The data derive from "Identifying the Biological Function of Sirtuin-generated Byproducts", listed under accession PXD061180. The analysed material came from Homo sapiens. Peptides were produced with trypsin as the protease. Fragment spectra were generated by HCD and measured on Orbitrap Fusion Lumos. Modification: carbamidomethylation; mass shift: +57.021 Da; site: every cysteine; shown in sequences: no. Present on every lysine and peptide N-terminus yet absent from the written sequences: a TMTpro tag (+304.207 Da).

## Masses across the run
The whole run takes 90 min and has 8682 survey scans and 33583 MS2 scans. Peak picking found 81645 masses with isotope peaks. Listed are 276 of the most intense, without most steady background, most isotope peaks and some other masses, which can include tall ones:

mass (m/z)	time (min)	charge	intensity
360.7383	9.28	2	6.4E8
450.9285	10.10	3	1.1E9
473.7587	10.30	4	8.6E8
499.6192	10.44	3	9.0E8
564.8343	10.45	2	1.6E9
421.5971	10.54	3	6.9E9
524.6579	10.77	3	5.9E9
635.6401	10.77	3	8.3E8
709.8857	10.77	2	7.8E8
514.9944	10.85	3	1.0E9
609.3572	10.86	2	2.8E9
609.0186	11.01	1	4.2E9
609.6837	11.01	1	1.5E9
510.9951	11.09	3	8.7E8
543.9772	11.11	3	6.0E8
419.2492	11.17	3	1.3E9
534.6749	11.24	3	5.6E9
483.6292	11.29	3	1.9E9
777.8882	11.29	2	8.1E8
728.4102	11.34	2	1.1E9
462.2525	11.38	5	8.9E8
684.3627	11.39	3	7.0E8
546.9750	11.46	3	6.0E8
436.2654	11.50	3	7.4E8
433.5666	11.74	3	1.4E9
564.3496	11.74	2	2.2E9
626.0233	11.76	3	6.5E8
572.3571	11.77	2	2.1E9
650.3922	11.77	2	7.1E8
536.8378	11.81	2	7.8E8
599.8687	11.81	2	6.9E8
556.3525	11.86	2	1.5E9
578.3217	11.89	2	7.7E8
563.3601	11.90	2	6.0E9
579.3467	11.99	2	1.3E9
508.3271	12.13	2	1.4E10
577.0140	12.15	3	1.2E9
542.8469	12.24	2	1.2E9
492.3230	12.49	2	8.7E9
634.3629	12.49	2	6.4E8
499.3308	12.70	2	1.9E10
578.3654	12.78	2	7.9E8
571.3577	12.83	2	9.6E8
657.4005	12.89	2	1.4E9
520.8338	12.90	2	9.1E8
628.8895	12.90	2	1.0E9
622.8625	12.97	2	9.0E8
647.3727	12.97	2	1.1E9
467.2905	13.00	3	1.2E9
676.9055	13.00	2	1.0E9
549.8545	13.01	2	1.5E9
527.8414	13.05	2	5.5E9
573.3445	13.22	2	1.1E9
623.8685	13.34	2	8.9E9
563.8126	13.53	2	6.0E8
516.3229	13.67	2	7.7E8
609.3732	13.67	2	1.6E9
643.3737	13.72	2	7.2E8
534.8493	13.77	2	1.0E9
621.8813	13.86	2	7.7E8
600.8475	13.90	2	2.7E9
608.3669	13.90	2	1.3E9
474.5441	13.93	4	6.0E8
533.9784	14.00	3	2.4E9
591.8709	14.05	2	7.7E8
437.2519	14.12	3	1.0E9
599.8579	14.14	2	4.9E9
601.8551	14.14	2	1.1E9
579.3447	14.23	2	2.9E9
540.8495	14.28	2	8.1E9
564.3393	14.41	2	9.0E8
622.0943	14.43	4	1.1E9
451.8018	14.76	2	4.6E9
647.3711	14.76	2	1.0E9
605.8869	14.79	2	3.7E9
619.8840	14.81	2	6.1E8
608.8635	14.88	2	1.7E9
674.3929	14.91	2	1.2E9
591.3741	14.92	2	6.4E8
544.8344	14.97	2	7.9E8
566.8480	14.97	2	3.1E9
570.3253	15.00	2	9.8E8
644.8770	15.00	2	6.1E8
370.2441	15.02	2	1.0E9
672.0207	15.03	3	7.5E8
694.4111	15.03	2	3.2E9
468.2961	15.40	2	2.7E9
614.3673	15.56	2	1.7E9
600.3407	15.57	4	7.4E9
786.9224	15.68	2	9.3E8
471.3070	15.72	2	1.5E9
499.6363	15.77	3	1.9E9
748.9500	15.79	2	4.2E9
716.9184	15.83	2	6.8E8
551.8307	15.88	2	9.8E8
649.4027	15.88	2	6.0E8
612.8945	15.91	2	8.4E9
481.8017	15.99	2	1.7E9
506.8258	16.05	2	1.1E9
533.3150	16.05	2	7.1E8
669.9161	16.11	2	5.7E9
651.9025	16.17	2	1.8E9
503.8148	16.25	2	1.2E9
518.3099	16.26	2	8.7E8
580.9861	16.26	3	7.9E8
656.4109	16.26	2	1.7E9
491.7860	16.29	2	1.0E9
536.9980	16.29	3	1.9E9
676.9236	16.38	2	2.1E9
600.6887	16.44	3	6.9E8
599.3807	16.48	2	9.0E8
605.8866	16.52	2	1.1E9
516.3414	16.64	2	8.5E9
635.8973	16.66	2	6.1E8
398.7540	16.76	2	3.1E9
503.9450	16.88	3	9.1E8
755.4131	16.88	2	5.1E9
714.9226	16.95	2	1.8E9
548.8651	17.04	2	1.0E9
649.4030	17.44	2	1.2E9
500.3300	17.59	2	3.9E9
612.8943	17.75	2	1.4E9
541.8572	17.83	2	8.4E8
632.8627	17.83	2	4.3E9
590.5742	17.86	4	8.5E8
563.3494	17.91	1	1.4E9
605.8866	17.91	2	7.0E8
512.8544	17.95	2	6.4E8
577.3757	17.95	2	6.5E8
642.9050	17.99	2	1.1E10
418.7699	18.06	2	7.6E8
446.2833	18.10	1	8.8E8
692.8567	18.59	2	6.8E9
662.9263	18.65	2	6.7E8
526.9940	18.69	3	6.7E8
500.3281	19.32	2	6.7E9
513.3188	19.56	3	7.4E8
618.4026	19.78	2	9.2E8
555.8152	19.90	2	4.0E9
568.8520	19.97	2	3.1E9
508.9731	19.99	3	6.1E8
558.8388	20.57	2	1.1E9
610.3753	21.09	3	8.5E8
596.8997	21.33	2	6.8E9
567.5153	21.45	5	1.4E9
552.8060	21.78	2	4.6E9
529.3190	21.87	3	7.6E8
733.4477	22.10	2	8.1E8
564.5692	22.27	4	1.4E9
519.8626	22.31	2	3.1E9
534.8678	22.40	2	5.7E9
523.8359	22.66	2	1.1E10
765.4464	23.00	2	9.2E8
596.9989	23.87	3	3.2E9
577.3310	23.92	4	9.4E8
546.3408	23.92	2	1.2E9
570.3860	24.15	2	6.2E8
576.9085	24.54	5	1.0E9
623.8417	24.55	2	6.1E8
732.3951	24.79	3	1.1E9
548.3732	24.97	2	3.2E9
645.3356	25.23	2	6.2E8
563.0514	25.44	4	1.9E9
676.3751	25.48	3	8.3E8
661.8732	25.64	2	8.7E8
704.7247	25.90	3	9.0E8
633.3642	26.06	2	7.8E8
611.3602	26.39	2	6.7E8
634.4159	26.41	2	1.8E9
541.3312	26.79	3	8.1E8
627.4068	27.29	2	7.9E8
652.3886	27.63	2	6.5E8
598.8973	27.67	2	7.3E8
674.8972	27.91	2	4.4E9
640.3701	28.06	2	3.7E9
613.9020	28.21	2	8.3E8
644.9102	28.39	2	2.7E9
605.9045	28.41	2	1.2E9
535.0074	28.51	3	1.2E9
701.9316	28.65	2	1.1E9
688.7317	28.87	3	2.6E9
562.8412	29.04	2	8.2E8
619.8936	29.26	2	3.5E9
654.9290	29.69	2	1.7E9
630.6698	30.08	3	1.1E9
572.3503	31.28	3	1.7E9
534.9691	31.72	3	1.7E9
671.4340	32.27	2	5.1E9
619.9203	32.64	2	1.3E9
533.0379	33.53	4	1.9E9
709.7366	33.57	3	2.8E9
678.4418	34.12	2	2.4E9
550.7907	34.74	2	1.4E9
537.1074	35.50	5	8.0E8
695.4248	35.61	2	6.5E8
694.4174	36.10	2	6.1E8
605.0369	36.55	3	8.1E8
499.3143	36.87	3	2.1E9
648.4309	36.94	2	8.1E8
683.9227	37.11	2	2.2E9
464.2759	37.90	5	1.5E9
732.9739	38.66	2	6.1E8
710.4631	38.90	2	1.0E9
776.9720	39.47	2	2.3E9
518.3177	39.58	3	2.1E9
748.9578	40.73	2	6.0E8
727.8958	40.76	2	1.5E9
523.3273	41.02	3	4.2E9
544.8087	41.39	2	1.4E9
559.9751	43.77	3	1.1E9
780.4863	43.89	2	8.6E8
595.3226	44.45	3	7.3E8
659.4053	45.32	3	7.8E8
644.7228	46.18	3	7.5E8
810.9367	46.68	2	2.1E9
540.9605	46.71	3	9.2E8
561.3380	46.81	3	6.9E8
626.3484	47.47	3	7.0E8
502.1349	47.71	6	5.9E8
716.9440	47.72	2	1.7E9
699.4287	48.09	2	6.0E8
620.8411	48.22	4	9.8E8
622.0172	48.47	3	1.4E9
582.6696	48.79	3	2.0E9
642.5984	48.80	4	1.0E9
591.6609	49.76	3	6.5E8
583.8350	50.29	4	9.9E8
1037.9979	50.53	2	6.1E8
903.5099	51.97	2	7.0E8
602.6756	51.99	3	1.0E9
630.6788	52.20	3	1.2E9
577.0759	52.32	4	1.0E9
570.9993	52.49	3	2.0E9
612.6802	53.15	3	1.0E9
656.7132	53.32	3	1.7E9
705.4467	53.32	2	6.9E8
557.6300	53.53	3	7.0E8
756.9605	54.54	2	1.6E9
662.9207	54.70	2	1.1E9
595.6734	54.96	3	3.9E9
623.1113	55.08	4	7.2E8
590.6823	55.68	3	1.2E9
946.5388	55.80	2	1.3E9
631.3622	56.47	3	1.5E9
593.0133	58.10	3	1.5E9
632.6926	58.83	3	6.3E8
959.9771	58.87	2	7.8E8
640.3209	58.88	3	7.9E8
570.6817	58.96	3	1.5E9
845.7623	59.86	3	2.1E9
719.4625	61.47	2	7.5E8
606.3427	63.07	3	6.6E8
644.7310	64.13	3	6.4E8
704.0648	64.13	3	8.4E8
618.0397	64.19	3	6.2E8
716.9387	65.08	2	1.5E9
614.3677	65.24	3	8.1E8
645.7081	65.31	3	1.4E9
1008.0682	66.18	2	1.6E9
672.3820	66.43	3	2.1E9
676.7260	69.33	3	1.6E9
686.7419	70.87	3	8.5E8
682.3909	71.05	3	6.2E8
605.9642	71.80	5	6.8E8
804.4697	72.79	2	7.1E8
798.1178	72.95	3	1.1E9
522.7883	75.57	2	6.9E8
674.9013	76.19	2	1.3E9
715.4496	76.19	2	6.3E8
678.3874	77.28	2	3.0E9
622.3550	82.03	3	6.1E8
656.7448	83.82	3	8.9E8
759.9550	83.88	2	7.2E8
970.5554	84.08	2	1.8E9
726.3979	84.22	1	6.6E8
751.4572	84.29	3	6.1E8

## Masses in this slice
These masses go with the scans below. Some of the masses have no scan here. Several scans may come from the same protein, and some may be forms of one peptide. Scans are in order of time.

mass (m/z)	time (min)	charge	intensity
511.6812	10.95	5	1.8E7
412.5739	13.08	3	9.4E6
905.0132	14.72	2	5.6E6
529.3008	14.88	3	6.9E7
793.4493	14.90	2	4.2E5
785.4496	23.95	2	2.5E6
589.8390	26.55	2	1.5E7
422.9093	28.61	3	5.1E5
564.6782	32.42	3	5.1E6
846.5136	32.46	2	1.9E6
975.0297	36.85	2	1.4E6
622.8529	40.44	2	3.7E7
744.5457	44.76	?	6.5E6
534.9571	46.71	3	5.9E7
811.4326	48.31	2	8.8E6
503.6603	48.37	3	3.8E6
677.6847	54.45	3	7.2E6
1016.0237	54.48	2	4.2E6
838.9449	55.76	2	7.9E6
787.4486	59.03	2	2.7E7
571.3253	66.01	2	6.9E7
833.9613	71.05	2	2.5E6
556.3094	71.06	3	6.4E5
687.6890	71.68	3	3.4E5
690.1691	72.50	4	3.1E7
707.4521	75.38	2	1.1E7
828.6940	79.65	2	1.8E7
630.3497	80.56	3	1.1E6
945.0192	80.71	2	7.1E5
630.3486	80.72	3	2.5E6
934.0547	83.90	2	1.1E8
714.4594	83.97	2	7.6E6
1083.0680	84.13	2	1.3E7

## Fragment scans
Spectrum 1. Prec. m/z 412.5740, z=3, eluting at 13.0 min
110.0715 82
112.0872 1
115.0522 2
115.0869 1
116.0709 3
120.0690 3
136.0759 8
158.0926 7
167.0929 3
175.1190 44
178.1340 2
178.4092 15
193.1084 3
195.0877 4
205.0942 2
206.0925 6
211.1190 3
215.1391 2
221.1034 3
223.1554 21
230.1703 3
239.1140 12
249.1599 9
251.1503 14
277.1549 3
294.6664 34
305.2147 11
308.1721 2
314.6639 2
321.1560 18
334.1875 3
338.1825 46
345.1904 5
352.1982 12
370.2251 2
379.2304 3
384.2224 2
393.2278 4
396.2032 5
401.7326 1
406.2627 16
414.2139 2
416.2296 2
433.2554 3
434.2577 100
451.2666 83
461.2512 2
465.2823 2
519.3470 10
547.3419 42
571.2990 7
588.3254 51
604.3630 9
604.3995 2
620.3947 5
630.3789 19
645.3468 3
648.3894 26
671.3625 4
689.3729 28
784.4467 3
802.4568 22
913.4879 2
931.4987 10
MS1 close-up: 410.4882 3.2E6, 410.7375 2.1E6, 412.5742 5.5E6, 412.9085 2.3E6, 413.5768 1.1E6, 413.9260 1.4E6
Best match: ELTHIYR
How sure: very strong
From: Oxysterol-binding protein 1 (OSBP, P22059)
Identified fragments:
H immonium 110.0715
R-NH3 immonium 112.0872
Y immonium 136.0759
y1-NH3 158.0926
y1 175.1190
int. TH-CO 211.1190
int. LT 215.1391
int. TH-H2O 221.1034
int. HI-CO 223.1554
int. TH 239.1140
int. IY-CO 249.1599
int. HI 251.1503
int. IY 277.1549
y4²⁺ 294.6664
cleaved tag 305.2147
y2-NH3 321.1560
int. LTH-H2O 334.1875
y2 338.1825
y5²⁺ 345.1904
int. LTH 352.1982
b4-H2O²⁺ 384.2224
b4²⁺ 393.2278
y6²⁺ 401.7326
a1 406.2627
int. HIY 414.2139
y3-H2O 433.2554
b1 434.2577
y3 451.2666
int. LTHI 465.2823
a2 519.3470
b2 547.3419
y4-NH3 571.2990
y4 588.3254
a3 620.3947
b3-H2O 630.3789
b3 648.3894
y5-H2O 671.3625
y5 689.3729
y6-H2O 784.4467
y6 802.4568

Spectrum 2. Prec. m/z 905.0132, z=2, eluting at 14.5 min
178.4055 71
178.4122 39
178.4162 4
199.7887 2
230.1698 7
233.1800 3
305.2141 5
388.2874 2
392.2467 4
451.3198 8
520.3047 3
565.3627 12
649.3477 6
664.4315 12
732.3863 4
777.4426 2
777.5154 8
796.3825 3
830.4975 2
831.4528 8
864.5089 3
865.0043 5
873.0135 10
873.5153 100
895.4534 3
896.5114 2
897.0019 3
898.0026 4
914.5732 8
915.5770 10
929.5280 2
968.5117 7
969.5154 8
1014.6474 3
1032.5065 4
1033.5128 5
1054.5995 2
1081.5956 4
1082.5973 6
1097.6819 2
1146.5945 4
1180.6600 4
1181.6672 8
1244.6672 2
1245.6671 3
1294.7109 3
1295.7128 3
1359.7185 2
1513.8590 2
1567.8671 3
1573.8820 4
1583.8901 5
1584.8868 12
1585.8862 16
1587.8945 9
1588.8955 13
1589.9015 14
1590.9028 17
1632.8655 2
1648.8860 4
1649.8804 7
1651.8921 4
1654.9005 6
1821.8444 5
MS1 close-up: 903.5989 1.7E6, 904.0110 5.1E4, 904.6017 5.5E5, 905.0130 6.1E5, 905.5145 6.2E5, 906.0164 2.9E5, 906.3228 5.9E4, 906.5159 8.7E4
Best match: SQEM(ox)VHLVNK
How sure: strong
From: CD44 antigen (CD44, P16070)
Identified fragments:
cleaved tag 305.2141
b1 392.2467
y1 451.3198
b2 520.3047
y2 565.3627
b3 649.3477
y3 664.4315
b4-CH4SO 732.3863
y4 777.5154
b4 796.3825
b5-CH4SO 831.4528
precursor-CH4SO²⁺ 873.0135
b5 895.4534
y5 914.5732
b6-CH4SO 968.5117
b6-CH4SO+i 969.5154
b6 1032.5065
b6+i 1033.5128
b7-CH4SO 1081.5956
b8-CH4SO 1180.6600
b8 1244.6672
b8+i 1245.6671
b9-CH4SO 1294.7109
b9-CH4SO+i 1295.7128

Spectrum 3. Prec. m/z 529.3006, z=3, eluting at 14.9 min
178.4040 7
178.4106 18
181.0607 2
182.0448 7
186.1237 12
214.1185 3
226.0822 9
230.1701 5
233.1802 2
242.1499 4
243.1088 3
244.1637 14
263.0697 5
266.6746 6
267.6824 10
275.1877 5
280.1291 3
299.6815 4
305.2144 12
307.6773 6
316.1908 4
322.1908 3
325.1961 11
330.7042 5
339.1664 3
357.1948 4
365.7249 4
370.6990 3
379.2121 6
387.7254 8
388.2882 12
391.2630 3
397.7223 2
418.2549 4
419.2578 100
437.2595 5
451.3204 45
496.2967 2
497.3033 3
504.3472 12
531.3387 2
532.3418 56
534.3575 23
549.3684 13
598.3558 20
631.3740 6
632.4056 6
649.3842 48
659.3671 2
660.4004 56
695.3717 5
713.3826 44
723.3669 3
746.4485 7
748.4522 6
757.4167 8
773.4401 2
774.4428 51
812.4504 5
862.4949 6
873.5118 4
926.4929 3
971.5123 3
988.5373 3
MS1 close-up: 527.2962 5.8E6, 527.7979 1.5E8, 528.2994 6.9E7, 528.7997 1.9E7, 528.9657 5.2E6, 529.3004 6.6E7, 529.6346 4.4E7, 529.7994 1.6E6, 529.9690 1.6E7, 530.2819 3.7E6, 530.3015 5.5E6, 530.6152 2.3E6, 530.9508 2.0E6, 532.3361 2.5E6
Best match: NLQNVDM(ox)K
How sure: very strong
From: CD44 antigen (CD44, P16070)
Identified fragments:
int. NV-CO 186.1237
int. NV 214.1185
int. LQ 242.1499
int. QN 243.1088
int. DM(ox) 263.0697
y2-CH4SO²⁺ 267.6824
y2²⁺ 299.6815
cleaved tag 305.2144
y3-CH4SO²⁺ 325.1961
y3²⁺ 357.1948
a1 391.2630
y4-H2O²⁺ 397.7223
b1 419.2578
y1 451.3204
a2 504.3472
b2 532.3418
y2-CH4SO 534.3575
y2 598.3558
a3 632.4056
y3-CH4SO 649.3842
b3 660.4004
y3-H2O 695.3717
y3 713.3826
a4 746.4485
y4-CH4SO 748.4522
b4-NH3 757.4167
b4 774.4428
y4 812.4504
y5-CH4SO 862.4949
b5 873.5118
y5 926.4929
b6-NH3 971.5123
b6 988.5373

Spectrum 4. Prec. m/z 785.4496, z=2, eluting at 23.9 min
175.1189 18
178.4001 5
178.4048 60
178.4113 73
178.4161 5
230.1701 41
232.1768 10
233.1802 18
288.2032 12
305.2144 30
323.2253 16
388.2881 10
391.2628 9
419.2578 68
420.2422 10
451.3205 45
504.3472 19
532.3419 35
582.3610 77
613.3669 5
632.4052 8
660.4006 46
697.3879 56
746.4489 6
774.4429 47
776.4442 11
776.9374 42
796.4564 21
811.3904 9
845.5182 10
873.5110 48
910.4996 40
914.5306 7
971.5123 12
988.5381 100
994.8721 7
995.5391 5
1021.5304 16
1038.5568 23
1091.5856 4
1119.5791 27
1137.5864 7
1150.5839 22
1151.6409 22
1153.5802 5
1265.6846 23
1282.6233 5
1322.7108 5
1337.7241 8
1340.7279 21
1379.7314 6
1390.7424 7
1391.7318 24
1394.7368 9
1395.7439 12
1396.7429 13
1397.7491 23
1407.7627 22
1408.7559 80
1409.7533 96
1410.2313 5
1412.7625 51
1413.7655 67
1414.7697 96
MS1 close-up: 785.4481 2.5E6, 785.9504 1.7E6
Relative to scan 3, the neutral mass is about 16.00 Da lighter. Shared peaks include scan 3's b1, b2, b3, b4, b5, b6 and y1. Shifted by that mass: scan 3's y2 to 582.3610, y3 to 697.3879, y4 to 796.4564, y5 to 910.4996.
Best match: NLQNVDMK
How sure: very strong
From: CD44 antigen (CD44, P16070)
Identified fragments:
cleaved tag 305.2144
a1 391.2628
b1 419.2578
y1 451.3205
a2 504.3472
b2 532.3419
y2 582.3610
a3 632.4052
b3 660.4006
y3 697.3879
a4 746.4489
b4 774.4429
precursor-H2O²⁺ 776.4442
precursor-NH3²⁺ 776.9374
y4 796.4564
a5 845.5182
b5 873.5110
y5 910.4996
b6-NH3 971.5123
b6 988.5381
y6-NH3 1021.5304
y6 1038.5568
a7 1091.5856
b7 1119.5791
y7 1151.6409

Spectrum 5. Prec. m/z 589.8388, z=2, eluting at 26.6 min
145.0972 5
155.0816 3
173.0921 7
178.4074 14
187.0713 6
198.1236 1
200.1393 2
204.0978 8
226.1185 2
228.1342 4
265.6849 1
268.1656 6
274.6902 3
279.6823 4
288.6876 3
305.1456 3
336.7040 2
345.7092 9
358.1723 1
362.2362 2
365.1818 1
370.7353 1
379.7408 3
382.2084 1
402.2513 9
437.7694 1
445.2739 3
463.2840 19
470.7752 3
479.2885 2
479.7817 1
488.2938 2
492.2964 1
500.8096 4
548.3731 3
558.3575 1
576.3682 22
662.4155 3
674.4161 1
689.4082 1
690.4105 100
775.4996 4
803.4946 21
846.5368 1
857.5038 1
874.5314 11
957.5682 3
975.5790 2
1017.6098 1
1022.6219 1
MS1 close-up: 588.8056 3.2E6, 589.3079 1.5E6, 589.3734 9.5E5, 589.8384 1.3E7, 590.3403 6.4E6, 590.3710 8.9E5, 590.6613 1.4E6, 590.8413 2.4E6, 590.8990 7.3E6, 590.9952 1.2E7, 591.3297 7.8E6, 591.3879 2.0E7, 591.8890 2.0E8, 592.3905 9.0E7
Best match: GTINLATAN
How sure: very strong
From: Oxysterol-binding protein 1 (OSBP, P22059)
Identified fragments:
int. AT-CO 145.0972
int. AT-H2O 155.0816
int. AT 173.0921
y2-NH3 187.0713
int. IN-CO 200.1393
y2 204.0978
int. IN 228.1342
y3 305.1456
y4-H2O 358.1723
b1 362.2362
b2-H2O 445.2739
b2 463.2840
a3 548.3731
b3-H2O 558.3575
b3 576.3682
a4 662.4155
b4 690.4105
a5 775.4996
b5 803.4946
a6 846.5368
b6-NH3 857.5038
b6 874.5314
b7-H2O 957.5682
b7 975.5790

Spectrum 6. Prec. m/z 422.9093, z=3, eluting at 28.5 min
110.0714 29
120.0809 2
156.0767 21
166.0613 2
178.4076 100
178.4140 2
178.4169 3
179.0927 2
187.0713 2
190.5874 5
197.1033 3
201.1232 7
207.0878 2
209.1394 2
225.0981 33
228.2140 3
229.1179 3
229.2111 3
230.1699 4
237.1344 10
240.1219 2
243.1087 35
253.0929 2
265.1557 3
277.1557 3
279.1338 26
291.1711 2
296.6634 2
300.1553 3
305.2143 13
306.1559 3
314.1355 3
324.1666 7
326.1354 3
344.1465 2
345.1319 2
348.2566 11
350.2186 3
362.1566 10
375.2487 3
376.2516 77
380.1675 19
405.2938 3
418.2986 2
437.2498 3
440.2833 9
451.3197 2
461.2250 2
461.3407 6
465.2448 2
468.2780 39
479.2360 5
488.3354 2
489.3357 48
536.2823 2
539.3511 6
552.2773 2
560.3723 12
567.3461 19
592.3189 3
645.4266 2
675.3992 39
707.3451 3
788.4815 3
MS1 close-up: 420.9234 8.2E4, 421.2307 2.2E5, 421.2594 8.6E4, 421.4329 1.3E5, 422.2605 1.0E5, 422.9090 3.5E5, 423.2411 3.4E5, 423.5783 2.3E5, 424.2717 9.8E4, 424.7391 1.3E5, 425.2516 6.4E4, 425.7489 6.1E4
Best match: ALADLVHSH
How sure: very strong
From: Ferrochelatase, mitochondrial (FECH, P22830)
Identified fragments:
H immonium 110.0714
y1 156.0767
int. AD 187.0713
y3²⁺ 190.5874
int. DL-CO 201.1232
int. VH-CO 209.1394
y2-H2O 225.0981
int. DL 229.1179
int. VH 237.1344
y4²⁺ 240.1219
y2 243.1087
y5²⁺ 296.6634
int. LAD 300.1553
cleaved tag 305.2143
int. VHS-H2O 306.1559
int. VHS 324.1666
a1 348.2566
int. LVH 350.2186
y3-H2O 362.1566
b1 376.2516
y3 380.1675
int. LVHS 437.2498
y4-H2O 461.2250
a2 461.3407
int. DLVH 465.2448
y4 479.2360
b2 489.3357
b3 560.3723
y5 592.3189
b4 675.3992
y6 707.3451
b5 788.4815

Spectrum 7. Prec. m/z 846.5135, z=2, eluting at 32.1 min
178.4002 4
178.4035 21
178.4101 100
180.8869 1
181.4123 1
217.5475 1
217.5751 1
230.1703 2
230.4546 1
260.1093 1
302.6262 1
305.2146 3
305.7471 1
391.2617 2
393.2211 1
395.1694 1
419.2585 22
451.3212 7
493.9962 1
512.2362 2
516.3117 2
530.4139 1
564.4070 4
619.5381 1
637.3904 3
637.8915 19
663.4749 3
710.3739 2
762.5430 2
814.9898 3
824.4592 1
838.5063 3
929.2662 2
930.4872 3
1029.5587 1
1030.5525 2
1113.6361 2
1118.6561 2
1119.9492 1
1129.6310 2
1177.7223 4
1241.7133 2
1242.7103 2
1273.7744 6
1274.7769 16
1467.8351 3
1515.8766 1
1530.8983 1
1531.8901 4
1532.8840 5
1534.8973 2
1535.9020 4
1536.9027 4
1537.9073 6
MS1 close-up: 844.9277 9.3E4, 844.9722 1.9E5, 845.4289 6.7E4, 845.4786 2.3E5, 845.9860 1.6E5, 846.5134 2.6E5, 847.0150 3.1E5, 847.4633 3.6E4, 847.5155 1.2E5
Best match: NPPSTEVVIK
How sure: strong
From: Protein phosphatase Slingshot homolog 1 (SSH1, Q8WYL5)
Identified fragments:
cleaved tag 305.2146
a1 391.2617
b1 419.2585
y1 451.3212
b2 516.3117
y2 564.4070
y9²⁺ 637.3904
y3 663.4749
y4 762.5430
b6 930.4872
b7 1029.5587
b9 1241.7133
b9+i 1242.7103
y9 1273.7744

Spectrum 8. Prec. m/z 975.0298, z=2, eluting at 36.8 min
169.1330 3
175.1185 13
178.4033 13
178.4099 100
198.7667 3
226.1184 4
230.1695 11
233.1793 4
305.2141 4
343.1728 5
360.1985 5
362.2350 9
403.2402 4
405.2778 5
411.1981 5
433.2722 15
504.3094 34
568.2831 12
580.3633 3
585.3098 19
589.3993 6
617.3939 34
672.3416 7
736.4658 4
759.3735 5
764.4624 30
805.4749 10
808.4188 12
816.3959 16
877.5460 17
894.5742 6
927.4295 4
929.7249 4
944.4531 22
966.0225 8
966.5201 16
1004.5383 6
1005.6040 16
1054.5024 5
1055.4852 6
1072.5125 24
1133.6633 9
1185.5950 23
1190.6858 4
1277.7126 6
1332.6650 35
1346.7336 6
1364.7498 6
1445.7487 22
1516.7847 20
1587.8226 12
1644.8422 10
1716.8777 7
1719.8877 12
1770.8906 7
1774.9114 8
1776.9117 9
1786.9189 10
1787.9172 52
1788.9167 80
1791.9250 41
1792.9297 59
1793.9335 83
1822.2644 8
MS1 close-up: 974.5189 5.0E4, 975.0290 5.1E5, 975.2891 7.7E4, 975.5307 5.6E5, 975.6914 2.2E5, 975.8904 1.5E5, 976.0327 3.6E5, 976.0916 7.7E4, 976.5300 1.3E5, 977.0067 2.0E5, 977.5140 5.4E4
Best match: GAALFLQQGSSPQGQR
How sure: very strong
From: Protein phosphatase Slingshot homolog 1 (SSH1, Q8WYL5)
Identified fragments:
y1 175.1185
int. PQ 226.1184
cleaved tag 305.2141
y3-NH3 343.1728
y3 360.1985
b1 362.2350
a2 405.2778
int. PQGQ 411.1981
b2 433.2722
b3 504.3094
y5-NH3 568.2831
y5 585.3098
a4 589.3993
b4 617.3939
y6 672.3416
a5 736.4658
y7 759.3735
b5 764.4624
y8 816.3959
b6 877.5460
y9-NH3 927.4295
y9 944.4531
precursor-H2O²⁺ 966.0225
precursor-NH3²⁺ 966.5201
b7 1005.6040
y10-H2O 1054.5024
y10-NH3 1055.4852
y10 1072.5125
b8 1133.6633
y11 1185.5950
b9 1190.6858
b10 1277.7126
y12 1332.6650
b11-H2O 1346.7336
b11 1364.7498
y13 1445.7487
y14 1516.7847
y15 1587.8226

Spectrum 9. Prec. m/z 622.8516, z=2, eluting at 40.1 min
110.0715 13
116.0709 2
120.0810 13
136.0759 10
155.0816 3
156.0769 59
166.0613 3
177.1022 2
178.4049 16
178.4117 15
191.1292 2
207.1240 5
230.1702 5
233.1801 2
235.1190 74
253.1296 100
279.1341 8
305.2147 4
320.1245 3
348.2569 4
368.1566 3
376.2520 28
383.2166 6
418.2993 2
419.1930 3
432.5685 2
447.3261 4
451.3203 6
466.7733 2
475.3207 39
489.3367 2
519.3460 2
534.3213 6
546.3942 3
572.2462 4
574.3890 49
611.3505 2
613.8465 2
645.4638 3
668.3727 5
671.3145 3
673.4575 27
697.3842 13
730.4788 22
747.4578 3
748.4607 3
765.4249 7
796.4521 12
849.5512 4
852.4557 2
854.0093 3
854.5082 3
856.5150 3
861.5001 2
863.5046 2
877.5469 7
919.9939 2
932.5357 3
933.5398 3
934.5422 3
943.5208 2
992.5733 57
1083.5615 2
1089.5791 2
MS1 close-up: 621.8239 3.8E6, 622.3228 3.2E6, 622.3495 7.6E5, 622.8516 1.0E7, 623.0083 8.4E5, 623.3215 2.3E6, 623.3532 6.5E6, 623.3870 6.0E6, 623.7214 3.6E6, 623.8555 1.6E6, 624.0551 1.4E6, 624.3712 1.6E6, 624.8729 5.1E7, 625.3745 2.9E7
Best match: AVVVGFDPH
How sure: very strong
From: Glycerol-3-phosphate phosphatase (PGP, A6NDG6)
Identified fragments:
H immonium 110.0715
F immonium 120.0810
y1 156.0769
y2-H2O 235.1190
y2 253.1296
cleaved tag 305.2147
int. GFD 320.1245
a1 348.2569
y3 368.1566
b1 376.2520
int. VGFD 419.1930
a2 447.3261
b2 475.3207
a3 546.3942
y5 572.2462
b3 574.3890
precursor-H2O²⁺ 613.8465
a4 645.4638
y6 671.3145
b4 673.4575
b5 730.4788
a6 849.5512
b6 877.5469
b7 992.5733

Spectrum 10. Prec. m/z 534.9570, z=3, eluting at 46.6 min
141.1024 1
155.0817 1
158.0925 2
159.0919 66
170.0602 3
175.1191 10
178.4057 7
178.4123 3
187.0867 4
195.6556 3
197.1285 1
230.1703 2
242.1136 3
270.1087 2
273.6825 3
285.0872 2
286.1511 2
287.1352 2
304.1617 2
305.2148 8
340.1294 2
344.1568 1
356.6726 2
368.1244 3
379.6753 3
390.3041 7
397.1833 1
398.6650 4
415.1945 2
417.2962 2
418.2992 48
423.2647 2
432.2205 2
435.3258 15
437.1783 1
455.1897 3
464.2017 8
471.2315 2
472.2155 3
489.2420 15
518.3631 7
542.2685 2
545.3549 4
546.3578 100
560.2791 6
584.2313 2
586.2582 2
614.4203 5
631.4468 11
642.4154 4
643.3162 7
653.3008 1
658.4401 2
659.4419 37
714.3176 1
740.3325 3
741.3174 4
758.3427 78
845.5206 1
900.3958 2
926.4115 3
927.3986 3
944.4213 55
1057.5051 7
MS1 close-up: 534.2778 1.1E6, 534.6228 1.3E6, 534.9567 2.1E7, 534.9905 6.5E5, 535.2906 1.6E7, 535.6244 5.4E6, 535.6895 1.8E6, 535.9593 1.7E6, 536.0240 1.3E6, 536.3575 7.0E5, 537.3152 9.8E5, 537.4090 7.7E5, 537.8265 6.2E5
Best match: LQIWDT(-h2o)AGQER
How sure: very weak
Competing matches: LQLWDT(-h2o)AGQER (very weak); IQLWDT(-h2o)AGQER (very weak); LQIWD(-h2o)TAGQER (very weak)
From: Ras-related protein Rab-1A (RAB1A, P62820) (or a close relative)
Identified fragments (first sequence):
int. T(-h2o)A 155.0817
y1-NH3 158.0925
W immonium 159.0919
y1 175.1191
int. DT(-h2o)A 270.1087
y2-H2O 286.1511
y2-NH3 287.1352
y2 304.1617
cleaved tag 305.2148
y7²⁺ 379.6753
a1 390.3041
y3-NH3 415.1945
b1 418.2992
y3 432.2205
y8-NH3²⁺ 464.2017
y4-H2O 471.2315
y4-NH3 472.2155
y4 489.2420
a2 518.3631
y5-H2O 542.2685
b2 546.3578
y5 560.2791
a3 631.4468
b3-NH3 642.4154
y6 643.3162
b3 659.4419
y7-H2O 740.3325
y7-NH3 741.3174
y7 758.3427
b4 845.5206
y8-H2O 926.4115
y8-NH3 927.3986
y8 944.4213
y9 1057.5051

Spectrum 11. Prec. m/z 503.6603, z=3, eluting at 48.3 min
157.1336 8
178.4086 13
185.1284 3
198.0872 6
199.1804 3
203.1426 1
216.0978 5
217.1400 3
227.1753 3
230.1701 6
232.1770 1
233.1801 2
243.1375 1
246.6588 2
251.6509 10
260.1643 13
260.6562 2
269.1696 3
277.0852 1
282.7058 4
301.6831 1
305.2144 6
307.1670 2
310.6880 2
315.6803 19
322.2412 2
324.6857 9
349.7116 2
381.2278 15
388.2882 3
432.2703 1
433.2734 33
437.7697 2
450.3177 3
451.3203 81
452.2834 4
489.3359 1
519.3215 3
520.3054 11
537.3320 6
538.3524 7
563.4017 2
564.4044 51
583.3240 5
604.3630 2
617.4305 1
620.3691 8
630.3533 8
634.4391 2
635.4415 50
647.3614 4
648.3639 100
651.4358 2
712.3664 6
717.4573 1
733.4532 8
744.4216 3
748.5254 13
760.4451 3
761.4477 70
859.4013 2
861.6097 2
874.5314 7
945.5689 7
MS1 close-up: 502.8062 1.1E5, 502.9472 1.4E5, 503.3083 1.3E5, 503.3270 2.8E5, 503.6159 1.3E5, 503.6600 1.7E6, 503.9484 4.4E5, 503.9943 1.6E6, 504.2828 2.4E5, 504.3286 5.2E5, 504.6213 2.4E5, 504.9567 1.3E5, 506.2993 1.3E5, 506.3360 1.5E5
Best match: QSQLLALK
How sure: very strong
From: CDK5 regulatory subunit-associated protein 3 (CDK5RAP3, Q96JB5)
Identified fragments:
int. LA-CO 157.1336
int. LA 185.1284
int. SQ-H2O 198.0872
int. LL-CO 199.1804
int. SQ 216.0978
int. LL 227.1753
y2²⁺ 282.7058
cleaved tag 305.2144
b1 433.2734
y1 451.3203
b2 520.3054
y2 564.4044
y3-H2O 617.4305
a3 620.3691
b3-H2O 630.3533
y3 635.4415
b3 648.3639
a4 733.4532
b4-NH3 744.4216
y4 748.5254
b4 761.4477
y5 861.6097
b5 874.5314
b6 945.5689

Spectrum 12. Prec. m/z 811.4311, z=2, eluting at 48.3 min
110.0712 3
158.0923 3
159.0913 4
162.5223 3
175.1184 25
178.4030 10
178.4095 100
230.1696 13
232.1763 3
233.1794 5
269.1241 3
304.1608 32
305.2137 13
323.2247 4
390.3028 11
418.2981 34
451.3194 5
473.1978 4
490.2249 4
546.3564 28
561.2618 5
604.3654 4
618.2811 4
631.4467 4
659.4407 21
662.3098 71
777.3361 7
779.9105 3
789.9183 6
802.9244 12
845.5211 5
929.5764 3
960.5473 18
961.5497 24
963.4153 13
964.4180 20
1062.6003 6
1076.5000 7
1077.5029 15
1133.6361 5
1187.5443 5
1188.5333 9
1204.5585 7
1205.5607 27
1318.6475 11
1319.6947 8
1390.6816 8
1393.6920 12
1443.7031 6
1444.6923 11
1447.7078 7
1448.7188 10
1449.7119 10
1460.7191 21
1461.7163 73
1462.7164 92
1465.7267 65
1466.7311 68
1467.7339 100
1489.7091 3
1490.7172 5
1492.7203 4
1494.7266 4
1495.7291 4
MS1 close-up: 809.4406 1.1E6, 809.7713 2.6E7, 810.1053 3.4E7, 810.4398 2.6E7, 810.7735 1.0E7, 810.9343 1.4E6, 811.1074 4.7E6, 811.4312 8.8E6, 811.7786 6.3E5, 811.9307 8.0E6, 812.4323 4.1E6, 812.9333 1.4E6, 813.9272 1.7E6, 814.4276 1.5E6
Best match: LQIWDTAGQ(deam)ER
How sure: weak
Competing matches: LQLWDTAGQ(deam)ER (weak); IQLWDTAGQ(deam)ER (very weak)
From: Ras-related protein Rab-1A (RAB1A, P62820) (or a close relative)
Identified fragments (first sequence):
y1-NH3 158.0923
W immonium 159.0913
y1 175.1184
y2 304.1608
cleaved tag 305.2137
a1 390.3028
b1 418.2981
y4-NH3 473.1978
y4 490.2249
b2 546.3564
y5 561.2618
a3 631.4467
b3 659.4407
y6 662.3098
y7 777.3361
b4 845.5211
b5 960.5473
y8 963.4153
y9 1076.5000
y10 1204.5585

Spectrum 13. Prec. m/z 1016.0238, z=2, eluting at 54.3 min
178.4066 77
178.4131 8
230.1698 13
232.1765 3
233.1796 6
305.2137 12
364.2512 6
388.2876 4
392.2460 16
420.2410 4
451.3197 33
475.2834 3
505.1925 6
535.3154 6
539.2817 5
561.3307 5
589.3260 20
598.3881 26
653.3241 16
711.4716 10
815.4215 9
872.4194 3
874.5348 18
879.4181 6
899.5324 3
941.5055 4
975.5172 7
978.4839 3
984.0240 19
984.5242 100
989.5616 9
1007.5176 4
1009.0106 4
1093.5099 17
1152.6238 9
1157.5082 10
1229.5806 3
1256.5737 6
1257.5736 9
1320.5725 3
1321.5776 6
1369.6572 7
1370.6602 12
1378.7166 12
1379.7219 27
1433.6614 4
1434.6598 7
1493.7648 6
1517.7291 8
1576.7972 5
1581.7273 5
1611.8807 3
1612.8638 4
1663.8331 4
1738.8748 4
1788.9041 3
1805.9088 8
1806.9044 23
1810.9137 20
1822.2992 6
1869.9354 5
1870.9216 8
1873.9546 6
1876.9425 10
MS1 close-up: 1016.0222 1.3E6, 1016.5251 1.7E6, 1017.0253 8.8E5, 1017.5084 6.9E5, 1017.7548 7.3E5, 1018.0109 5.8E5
Best match: SM(ox)NPEYDYLFK
How sure: very strong
From: Ras-related protein Rab-1A (RAB1A, P62820)
Identified fragments:
cleaved tag 305.2137
a1 364.2512
b1 392.2460
y1 451.3197
b2-CH4SO 475.2834
int. PEYD 505.1925
b2 539.2817
b3-CH4SO 589.3260
y2 598.3881
b3 653.3241
y3 711.4716
b5-CH4SO 815.4215
y4 874.5348
b5 879.4181
b6-CH4SO 978.4839
precursor-CH4SO²⁺ 984.0240
y5 989.5616
precursor-NH3²⁺ 1007.5176
b7-CH4SO 1093.5099
y6 1152.6238
b7 1157.5082
b8-CH4SO 1256.5737
b8-CH4SO+i 1257.5736
b8 1320.5725
b9-CH4SO 1369.6572
y8 1378.7166
b9 1433.6614

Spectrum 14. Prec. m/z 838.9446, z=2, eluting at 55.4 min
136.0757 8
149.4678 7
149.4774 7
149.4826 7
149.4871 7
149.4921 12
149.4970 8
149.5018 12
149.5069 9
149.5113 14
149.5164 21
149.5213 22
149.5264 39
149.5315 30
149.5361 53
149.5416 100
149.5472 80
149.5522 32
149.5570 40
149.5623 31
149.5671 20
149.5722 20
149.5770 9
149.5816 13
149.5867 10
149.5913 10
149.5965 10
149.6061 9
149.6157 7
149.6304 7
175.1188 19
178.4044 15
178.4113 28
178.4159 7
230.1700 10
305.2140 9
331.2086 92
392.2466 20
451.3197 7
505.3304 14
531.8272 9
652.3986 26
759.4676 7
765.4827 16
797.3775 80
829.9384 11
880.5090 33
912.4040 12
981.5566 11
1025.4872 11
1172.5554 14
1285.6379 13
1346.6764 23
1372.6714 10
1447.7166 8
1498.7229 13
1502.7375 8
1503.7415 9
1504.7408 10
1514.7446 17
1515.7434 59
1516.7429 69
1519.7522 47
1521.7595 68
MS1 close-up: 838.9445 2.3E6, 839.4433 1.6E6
Best match: SLFIDTYSDVGR
How sure: very strong
From: F-box only protein 3 (FBXO3, Q9UK99)
Identified fragments:
Y immonium 136.0757
y1 175.1188
cleaved tag 305.2140
y3 331.2086
b1 392.2466
b2 505.3304
b3 652.3986
b4 765.4827
y7 797.3775
precursor-H2O²⁺ 829.9384
b5 880.5090
y8 912.4040
b6 981.5566
y9 1025.4872
y10 1172.5554
y11 1285.6379
b9 1346.6764

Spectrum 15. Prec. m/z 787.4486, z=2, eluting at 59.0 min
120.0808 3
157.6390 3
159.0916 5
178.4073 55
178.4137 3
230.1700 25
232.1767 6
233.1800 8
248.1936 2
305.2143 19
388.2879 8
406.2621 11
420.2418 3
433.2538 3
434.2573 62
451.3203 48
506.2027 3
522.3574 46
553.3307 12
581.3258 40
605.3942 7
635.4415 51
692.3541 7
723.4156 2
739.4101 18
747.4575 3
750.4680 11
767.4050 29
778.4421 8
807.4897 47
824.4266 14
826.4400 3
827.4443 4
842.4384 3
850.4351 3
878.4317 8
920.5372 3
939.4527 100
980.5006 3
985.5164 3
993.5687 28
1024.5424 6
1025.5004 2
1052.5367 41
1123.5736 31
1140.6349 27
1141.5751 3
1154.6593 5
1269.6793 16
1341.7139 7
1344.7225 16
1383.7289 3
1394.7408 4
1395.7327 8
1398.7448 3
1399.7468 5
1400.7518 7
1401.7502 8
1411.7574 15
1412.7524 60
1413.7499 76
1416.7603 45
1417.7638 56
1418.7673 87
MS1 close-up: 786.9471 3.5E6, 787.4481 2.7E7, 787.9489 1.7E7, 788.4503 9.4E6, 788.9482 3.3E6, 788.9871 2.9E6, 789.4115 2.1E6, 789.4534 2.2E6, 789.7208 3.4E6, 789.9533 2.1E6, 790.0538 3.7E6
Best match: EFWGDIAK
How sure: very strong
From: Acetyl-coenzyme A synthetase, cytoplasmic (ACSS2, Q9NR19)
Identified fragments:
F immonium 120.0808
W immonium 159.0916
cleaved tag 305.2143
a1 406.2621
b1 434.2573
y1 451.3203
int. FWGD 506.2027
y2 522.3574
a2 553.3307
b2 581.3258
y3 635.4415
a3 739.4101
y4 750.4680
b3 767.4050
precursor-H2O²⁺ 778.4421
y5 807.4897
b4 824.4266
b5 939.4527
y6 993.5687
a6 1024.5424
b6 1052.5367
b7 1123.5736
y7 1140.6349

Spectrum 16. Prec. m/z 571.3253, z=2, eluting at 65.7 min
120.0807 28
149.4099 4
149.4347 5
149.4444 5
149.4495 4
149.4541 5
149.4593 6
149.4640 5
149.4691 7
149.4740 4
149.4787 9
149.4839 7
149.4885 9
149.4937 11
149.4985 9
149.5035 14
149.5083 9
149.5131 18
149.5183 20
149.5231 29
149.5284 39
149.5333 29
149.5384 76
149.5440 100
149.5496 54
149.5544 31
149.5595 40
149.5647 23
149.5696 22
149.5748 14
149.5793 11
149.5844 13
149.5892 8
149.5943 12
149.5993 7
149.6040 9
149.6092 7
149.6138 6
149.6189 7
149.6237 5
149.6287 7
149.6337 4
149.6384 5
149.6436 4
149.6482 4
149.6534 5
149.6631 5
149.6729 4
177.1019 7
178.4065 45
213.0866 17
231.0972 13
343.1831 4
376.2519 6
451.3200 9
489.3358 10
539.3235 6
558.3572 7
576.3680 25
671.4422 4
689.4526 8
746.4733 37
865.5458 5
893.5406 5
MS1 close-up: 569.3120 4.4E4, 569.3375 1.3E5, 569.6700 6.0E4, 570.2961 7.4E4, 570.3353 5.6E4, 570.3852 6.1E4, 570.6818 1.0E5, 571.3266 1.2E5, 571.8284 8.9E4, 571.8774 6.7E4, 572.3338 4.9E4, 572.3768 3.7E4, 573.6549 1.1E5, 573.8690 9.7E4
Best match: ALSIGFET
How sure: moderate
From: CD44 antigen (CD44, P16070), if the peptide is right
Identified fragments:
F immonium 120.0807
y2-H2O 231.0972
b1 376.2519
b2 489.3358
b3-H2O 558.3572
b3 576.3680
b4-H2O 671.4422
b4 689.4526
b5 746.4733
a6 865.5458
b6 893.5406

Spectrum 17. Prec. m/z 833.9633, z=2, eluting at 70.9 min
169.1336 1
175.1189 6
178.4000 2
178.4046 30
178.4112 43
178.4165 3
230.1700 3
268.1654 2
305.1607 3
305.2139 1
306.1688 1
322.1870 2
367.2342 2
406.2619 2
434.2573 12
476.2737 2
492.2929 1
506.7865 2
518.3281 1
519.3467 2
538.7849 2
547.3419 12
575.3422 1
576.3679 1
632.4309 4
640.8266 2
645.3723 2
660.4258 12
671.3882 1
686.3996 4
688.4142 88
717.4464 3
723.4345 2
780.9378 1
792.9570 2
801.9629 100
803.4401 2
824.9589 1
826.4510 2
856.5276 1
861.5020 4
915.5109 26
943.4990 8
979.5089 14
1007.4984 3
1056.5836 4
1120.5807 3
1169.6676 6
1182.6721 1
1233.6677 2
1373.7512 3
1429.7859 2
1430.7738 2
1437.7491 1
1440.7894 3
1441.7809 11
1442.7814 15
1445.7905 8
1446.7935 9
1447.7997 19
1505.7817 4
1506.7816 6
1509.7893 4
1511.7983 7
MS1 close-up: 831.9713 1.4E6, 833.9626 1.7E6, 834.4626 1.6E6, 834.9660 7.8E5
Best match: ELIGM(ox)DPVAVFR
How sure: very strong
From: Unconventional myosin-IXb (MYO9B, Q13459)
Identified fragments:
y1 175.1189
int. PVA 268.1654
y2-NH3 305.1607
cleaved tag 305.2139
y2 322.1870
int. PVAV 367.2342
a1 406.2619
b1 434.2573
y4 492.2929
a2 519.3467
b2 547.3419
a3 632.4309
b3 660.4258
y6-NH3 671.3882
y6 688.4142
b4 717.4464
precursor-CH4SO²⁺ 801.9629
y7 803.4401
precursor-H2O²⁺ 824.9589
b6-CH4SO 915.5109
y9-CH4SO 943.4990
b6 979.5089
y9 1007.4984
y10-CH4SO 1056.5836
y10 1120.5807
y11-CH4SO 1169.6676
b9-CH4SO 1182.6721
y11 1233.6677

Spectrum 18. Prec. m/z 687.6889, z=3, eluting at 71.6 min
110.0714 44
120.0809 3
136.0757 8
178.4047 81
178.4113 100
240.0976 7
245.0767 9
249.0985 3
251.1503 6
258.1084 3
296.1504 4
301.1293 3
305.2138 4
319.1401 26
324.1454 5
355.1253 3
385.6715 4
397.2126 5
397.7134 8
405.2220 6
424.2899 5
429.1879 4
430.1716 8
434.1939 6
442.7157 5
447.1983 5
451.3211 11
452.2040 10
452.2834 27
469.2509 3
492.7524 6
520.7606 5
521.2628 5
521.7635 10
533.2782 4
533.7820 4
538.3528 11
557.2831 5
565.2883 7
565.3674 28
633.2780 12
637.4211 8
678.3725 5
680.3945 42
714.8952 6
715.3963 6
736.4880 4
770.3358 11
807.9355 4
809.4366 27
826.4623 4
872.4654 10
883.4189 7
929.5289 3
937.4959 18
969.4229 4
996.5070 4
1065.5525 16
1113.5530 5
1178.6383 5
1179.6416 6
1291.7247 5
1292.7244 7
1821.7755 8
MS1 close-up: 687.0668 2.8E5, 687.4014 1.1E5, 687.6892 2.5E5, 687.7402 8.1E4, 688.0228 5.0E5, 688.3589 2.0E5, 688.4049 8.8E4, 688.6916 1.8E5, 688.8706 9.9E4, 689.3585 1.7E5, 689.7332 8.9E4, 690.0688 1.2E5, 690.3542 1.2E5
Best match: FIDEQQILHWQHY
How sure: very strong
From: Mediator of RNA polymerase II transcription subunit 31 (MED31, Q9Y3C7)
Identified fragments:
H immonium 110.0714
F immonium 120.0809
Y immonium 136.0757
int. EQ-H2O 240.0976
int. DE 245.0767
int. LH 251.1503
int. EQ 258.1084
int. HW-CO 296.1504
y2-H2O 301.1293
cleaved tag 305.2138
y2 319.1401
int. HW 324.1454
y5²⁺ 385.6715
a1 424.2899
y3-H2O 429.1879
y3-NH3 430.1716
y3 447.1983
int. HWQ 452.2040
b1 452.2834
int. LHWQ 565.2883
b2 565.3674
y4 633.2780
b3 680.3945
b9²⁺ 714.8952
b9²⁺+i 715.3963
y5 770.3358
b10²⁺ 807.9355
b4 809.4366
y6 883.4189
b5 937.4959
y7 996.5070
b6 1065.5525
b7 1178.6383
b7+i 1179.6416
b8 1291.7247
b8+i 1292.7244

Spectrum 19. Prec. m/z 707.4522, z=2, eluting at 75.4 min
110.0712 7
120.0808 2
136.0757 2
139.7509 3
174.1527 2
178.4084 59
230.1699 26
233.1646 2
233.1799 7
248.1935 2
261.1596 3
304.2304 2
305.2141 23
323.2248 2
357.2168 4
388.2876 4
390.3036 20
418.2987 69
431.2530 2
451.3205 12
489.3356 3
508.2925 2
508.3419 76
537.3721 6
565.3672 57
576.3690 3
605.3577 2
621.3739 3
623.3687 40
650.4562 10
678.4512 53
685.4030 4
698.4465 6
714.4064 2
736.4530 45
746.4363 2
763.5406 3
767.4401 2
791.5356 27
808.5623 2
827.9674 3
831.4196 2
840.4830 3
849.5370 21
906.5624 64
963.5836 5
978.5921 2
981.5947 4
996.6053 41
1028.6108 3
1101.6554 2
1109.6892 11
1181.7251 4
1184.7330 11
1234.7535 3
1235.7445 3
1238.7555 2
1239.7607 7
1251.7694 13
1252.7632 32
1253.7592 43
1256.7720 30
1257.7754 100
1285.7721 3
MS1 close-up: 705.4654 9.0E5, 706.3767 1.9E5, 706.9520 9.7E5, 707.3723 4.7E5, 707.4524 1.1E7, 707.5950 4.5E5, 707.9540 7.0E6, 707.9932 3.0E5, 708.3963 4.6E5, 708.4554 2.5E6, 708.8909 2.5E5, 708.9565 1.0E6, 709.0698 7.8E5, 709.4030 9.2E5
Best match: LFIIDGK
How sure: very strong
From: Peroxiredoxin-2 (PRDX2, P32119)
Identified fragments:
F immonium 120.0808
int. FI-CO 233.1646
int. FI 261.1596
cleaved tag 305.2141
a1 390.3036
b1 418.2987
y1 451.3205
y2 508.3419
a2 537.3721
b2 565.3672
y3-H2O 605.3577
y3 623.3687
a3 650.4562
b3 678.4512
precursor-H2O²⁺ 698.4465
y4 736.4530
a4 763.5406
b4 791.5356
y5 849.5370
b5 906.5624
b6 963.5836
y6-H2O 978.5921
y6 996.6053

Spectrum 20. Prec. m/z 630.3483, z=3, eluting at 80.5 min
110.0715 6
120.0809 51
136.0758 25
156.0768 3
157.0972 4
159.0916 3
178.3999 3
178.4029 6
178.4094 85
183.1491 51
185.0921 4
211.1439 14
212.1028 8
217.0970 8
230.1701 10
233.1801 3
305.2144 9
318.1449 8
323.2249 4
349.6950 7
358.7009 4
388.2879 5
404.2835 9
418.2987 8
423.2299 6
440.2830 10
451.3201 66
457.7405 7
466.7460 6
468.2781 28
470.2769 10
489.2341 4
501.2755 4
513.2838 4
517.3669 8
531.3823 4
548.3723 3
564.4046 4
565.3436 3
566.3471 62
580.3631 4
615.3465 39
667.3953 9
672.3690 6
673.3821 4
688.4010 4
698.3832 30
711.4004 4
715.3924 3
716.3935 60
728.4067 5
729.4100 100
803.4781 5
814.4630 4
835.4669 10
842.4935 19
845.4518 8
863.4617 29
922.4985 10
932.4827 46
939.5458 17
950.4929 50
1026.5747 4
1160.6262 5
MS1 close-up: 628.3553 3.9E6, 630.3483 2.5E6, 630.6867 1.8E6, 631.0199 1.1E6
Best match: YFTFSPIYDK
How sure: very strong
From: Beta-mannosidase (MANBA, O00462)
Identified fragments:
F immonium 120.0809
Y immonium 136.0758
int. SP-CO 157.0972
int. PI-CO 183.1491
int. SP 185.0921
int. PI 211.1439
cleaved tag 305.2144
a1 440.2830
y1 451.3201
b1 468.2781
y5²⁺ 470.2769
int. PIYD 489.2341
y2 566.3471
b2 615.3465
a3 688.4010
b3-H2O 698.3832
y3-H2O 711.4004
b3 716.3935
y3 729.4100
a4 835.4669
y4 842.4935
b4-H2O 845.4518
b4 863.4617
a5 922.4985
b5-H2O 932.4827
y5 939.5458
b5 950.4929
y6 1026.5747
b7 1160.6262

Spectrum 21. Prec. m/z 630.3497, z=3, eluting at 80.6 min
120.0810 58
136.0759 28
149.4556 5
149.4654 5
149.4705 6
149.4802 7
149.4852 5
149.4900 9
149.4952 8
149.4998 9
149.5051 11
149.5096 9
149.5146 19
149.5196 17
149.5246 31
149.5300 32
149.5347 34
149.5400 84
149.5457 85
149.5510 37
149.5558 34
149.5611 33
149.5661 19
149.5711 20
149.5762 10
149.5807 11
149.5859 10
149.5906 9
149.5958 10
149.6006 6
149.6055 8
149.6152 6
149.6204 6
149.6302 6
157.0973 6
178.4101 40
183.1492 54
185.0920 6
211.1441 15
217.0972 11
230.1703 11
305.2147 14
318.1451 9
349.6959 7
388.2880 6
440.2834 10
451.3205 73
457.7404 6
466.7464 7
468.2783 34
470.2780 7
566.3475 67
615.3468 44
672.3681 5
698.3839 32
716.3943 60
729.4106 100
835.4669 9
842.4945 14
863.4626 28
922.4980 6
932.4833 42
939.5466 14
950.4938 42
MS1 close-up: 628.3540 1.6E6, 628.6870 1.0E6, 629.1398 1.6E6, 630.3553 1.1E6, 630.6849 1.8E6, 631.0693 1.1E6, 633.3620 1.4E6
Same precursor as scan 20 and at about the same time. The peaks in common include scan 20's b4, b5, y1, y2, y3, y4, y5 and y5²⁺.
Best match: YFTFSPIYDK
How sure: very strong
From: Beta-mannosidase (MANBA, O00462)
Identified fragments:
F immonium 120.0810
Y immonium 136.0759
int. SP-CO 157.0973
int. PI-CO 183.1492
int. SP 185.0920
int. PI 211.1441
cleaved tag 305.2147
a1 440.2834
y1 451.3205
b1 468.2783
y5²⁺ 470.2780
y2 566.3475
b2 615.3468
b3-H2O 698.3839
b3 716.3943
y3 729.4106
a4 835.4669
y4 842.4945
b4 863.4626
a5 922.4980
b5-H2O 932.4833
y5 939.5466
b5 950.4938

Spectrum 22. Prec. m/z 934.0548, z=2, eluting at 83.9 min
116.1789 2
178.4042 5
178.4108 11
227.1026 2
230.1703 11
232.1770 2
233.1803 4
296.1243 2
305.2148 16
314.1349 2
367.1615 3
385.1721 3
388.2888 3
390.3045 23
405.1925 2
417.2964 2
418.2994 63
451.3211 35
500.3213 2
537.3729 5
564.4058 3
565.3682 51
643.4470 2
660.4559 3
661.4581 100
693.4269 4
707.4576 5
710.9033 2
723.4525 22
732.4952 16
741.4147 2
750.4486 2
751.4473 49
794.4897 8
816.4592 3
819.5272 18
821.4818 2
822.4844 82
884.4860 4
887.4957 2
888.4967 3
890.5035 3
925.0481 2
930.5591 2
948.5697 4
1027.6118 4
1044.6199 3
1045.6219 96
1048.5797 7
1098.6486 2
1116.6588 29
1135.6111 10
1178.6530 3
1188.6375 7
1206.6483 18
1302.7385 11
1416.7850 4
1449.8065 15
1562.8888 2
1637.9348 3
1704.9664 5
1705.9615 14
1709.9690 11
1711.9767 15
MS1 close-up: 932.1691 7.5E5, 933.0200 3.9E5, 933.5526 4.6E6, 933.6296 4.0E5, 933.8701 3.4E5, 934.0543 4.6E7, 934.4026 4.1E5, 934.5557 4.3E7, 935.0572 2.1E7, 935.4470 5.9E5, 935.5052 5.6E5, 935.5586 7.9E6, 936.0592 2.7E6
Best match: IFWAPESAPLK
How sure: very strong
From: Cofilin-1 (CFL1, P23528) (or a close relative)
Identified fragments:
int. PE 227.1026
int. PES-H2O 296.1243
cleaved tag 305.2148
int. PES 314.1349
int. APES 385.1721
a1 390.3045
int. FWA 405.1925
b1 418.2994
y1 451.3211
a2 537.3729
y2 564.4058
b2 565.3682
y3-H2O 643.4470
y3 661.4581
a3 723.4525
y4 732.4952
b3 751.4473
a4 794.4897
y5 819.5272
b4 822.4844
precursor-H2O²⁺ 925.0481
y6-H2O 930.5591
y6 948.5697
y7-H2O 1027.6118
y7 1045.6219
b6 1048.5797
y8-H2O 1098.6486
y8 1116.6588
b7 1135.6111
a8 1178.6530
b8-H2O 1188.6375
b8 1206.6483
y9 1302.7385
b10 1416.7850
y10 1449.8065

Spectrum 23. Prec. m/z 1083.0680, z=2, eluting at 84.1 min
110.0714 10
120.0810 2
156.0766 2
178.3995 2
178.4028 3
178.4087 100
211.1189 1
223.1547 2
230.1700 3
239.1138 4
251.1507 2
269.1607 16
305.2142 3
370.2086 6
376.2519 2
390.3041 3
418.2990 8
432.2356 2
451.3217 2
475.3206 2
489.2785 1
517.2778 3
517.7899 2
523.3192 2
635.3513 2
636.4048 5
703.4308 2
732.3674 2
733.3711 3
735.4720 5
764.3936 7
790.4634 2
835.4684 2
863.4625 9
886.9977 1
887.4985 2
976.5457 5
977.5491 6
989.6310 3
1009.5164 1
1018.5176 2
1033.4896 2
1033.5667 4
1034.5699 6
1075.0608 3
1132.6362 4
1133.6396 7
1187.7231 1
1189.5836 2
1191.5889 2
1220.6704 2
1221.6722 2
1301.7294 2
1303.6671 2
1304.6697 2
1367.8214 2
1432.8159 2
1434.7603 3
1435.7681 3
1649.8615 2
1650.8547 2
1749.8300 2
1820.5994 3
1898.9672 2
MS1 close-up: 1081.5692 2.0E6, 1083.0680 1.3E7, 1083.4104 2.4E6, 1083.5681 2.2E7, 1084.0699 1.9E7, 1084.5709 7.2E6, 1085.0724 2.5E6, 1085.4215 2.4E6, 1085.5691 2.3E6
Best match: LGCEVLGVSVDSQFTHL
How sure: very strong
From: Peroxiredoxin-2 (PRDX2, P32119)
Identified fragments:
H immonium 110.0714
F immonium 120.0810
y2-H2O 251.1507
y2 269.1607
cleaved tag 305.2142
y3 370.2086
a1 390.3041
b1 418.2990
b2 475.3206
y4 517.2778
b3 635.3513
y6 732.3674
b4 764.3936
a5 835.4684
b5 863.4625
b6 976.5457
b6+i 977.5491
y9 1033.4896
b7 1033.5667
b7+i 1034.5699
b8 1132.6362
y11 1189.5836

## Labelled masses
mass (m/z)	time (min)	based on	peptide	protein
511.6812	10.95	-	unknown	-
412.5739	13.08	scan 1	ELTHIYR	OSBP
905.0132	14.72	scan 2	SQEM(ox)VHLVNK	CD44
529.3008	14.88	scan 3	NLQNVDM(ox)K	CD44
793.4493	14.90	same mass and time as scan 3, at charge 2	NLQNVDM(ox)K	CD44
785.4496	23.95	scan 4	NLQNVDMK	CD44
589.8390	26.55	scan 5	GTINLATAN	OSBP
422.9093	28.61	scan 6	ALADLVHSH	FECH
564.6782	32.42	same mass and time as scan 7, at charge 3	NPPSTEVVIK	SSH1
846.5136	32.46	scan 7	NPPSTEVVIK	SSH1
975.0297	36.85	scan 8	GAALFLQQGSSPQGQR	SSH1
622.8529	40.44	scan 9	AVVVGFDPH	PGP
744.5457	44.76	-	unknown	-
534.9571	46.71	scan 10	LQIWDT(-h2o)AGQER (site uncertain)	RAB1A (or a close relative)
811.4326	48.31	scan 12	LQIWDTAGQ(deam)ER (I or L uncertain)	RAB1A (or a close relative)
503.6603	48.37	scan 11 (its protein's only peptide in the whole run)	QSQLLALK	CDK5RAP3 (rests on one peptide)
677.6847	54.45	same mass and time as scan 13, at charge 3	SM(ox)NPEYDYLFK	RAB1A
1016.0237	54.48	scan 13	SM(ox)NPEYDYLFK	RAB1A
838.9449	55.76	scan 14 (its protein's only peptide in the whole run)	SLFIDTYSDVGR	FBXO3 (rests on one peptide)
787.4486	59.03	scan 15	EFWGDIAK	ACSS2
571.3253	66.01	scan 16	ALSIGFET (uncertain)	CD44, if the peptide is right
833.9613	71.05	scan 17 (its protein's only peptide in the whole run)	ELIGM(ox)DPVAVFR	MYO9B (rests on one peptide)
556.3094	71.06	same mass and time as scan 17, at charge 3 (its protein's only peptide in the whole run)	ELIGM(ox)DPVAVFR	MYO9B (rests on one peptide)
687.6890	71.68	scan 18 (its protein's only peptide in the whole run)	FIDEQQILHWQHY	MED31 (rests on one peptide)
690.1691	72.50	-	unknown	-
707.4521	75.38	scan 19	LFIIDGK	PRDX2
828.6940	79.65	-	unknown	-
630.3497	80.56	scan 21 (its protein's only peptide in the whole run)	YFTFSPIYDK	MANBA (rests on one peptide)
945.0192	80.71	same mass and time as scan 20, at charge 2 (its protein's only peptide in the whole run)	YFTFSPIYDK	MANBA (rests on one peptide)
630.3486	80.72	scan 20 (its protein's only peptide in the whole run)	YFTFSPIYDK	MANBA (rests on one peptide)
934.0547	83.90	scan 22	IFWAPESAPLK	CFL1 (or a close relative)
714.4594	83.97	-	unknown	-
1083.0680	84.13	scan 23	LGCEVLGVSVDSQFTHL	PRDX2

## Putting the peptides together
- Scans 1 and 5: 2 peptides of Oxysterol-binding protein 1 (OSBP, P22059). These scans cover residues 132-140 and 782-788 of its 807 residues.
- Scans 2, 3 and 4: 2 peptides of CD44 antigen (CD44, P16070). These scans cover residues 706-715 and 732-739 of its 742 residues. Scan 16 may belong here too.
- Scans 7 and 8: 2 peptides of Protein phosphatase Slingshot homolog 1 (SSH1, Q8WYL5). These scans cover residues 47-62 and 765-774 of its 1049 residues.
- Scans 10, 12 and 13: 2 peptides of Ras-related protein Rab-1A (RAB1A, P62820). These scans cover residues 3-13 and 62-72 of its 205 residues. 1 of the peptides could also come from a close relative.
- Scans 19 and 23: 2 peptides of Peroxiredoxin-2 (PRDX2, P32119). These scans cover residues 68-84 and 129-135 of its 198 residues.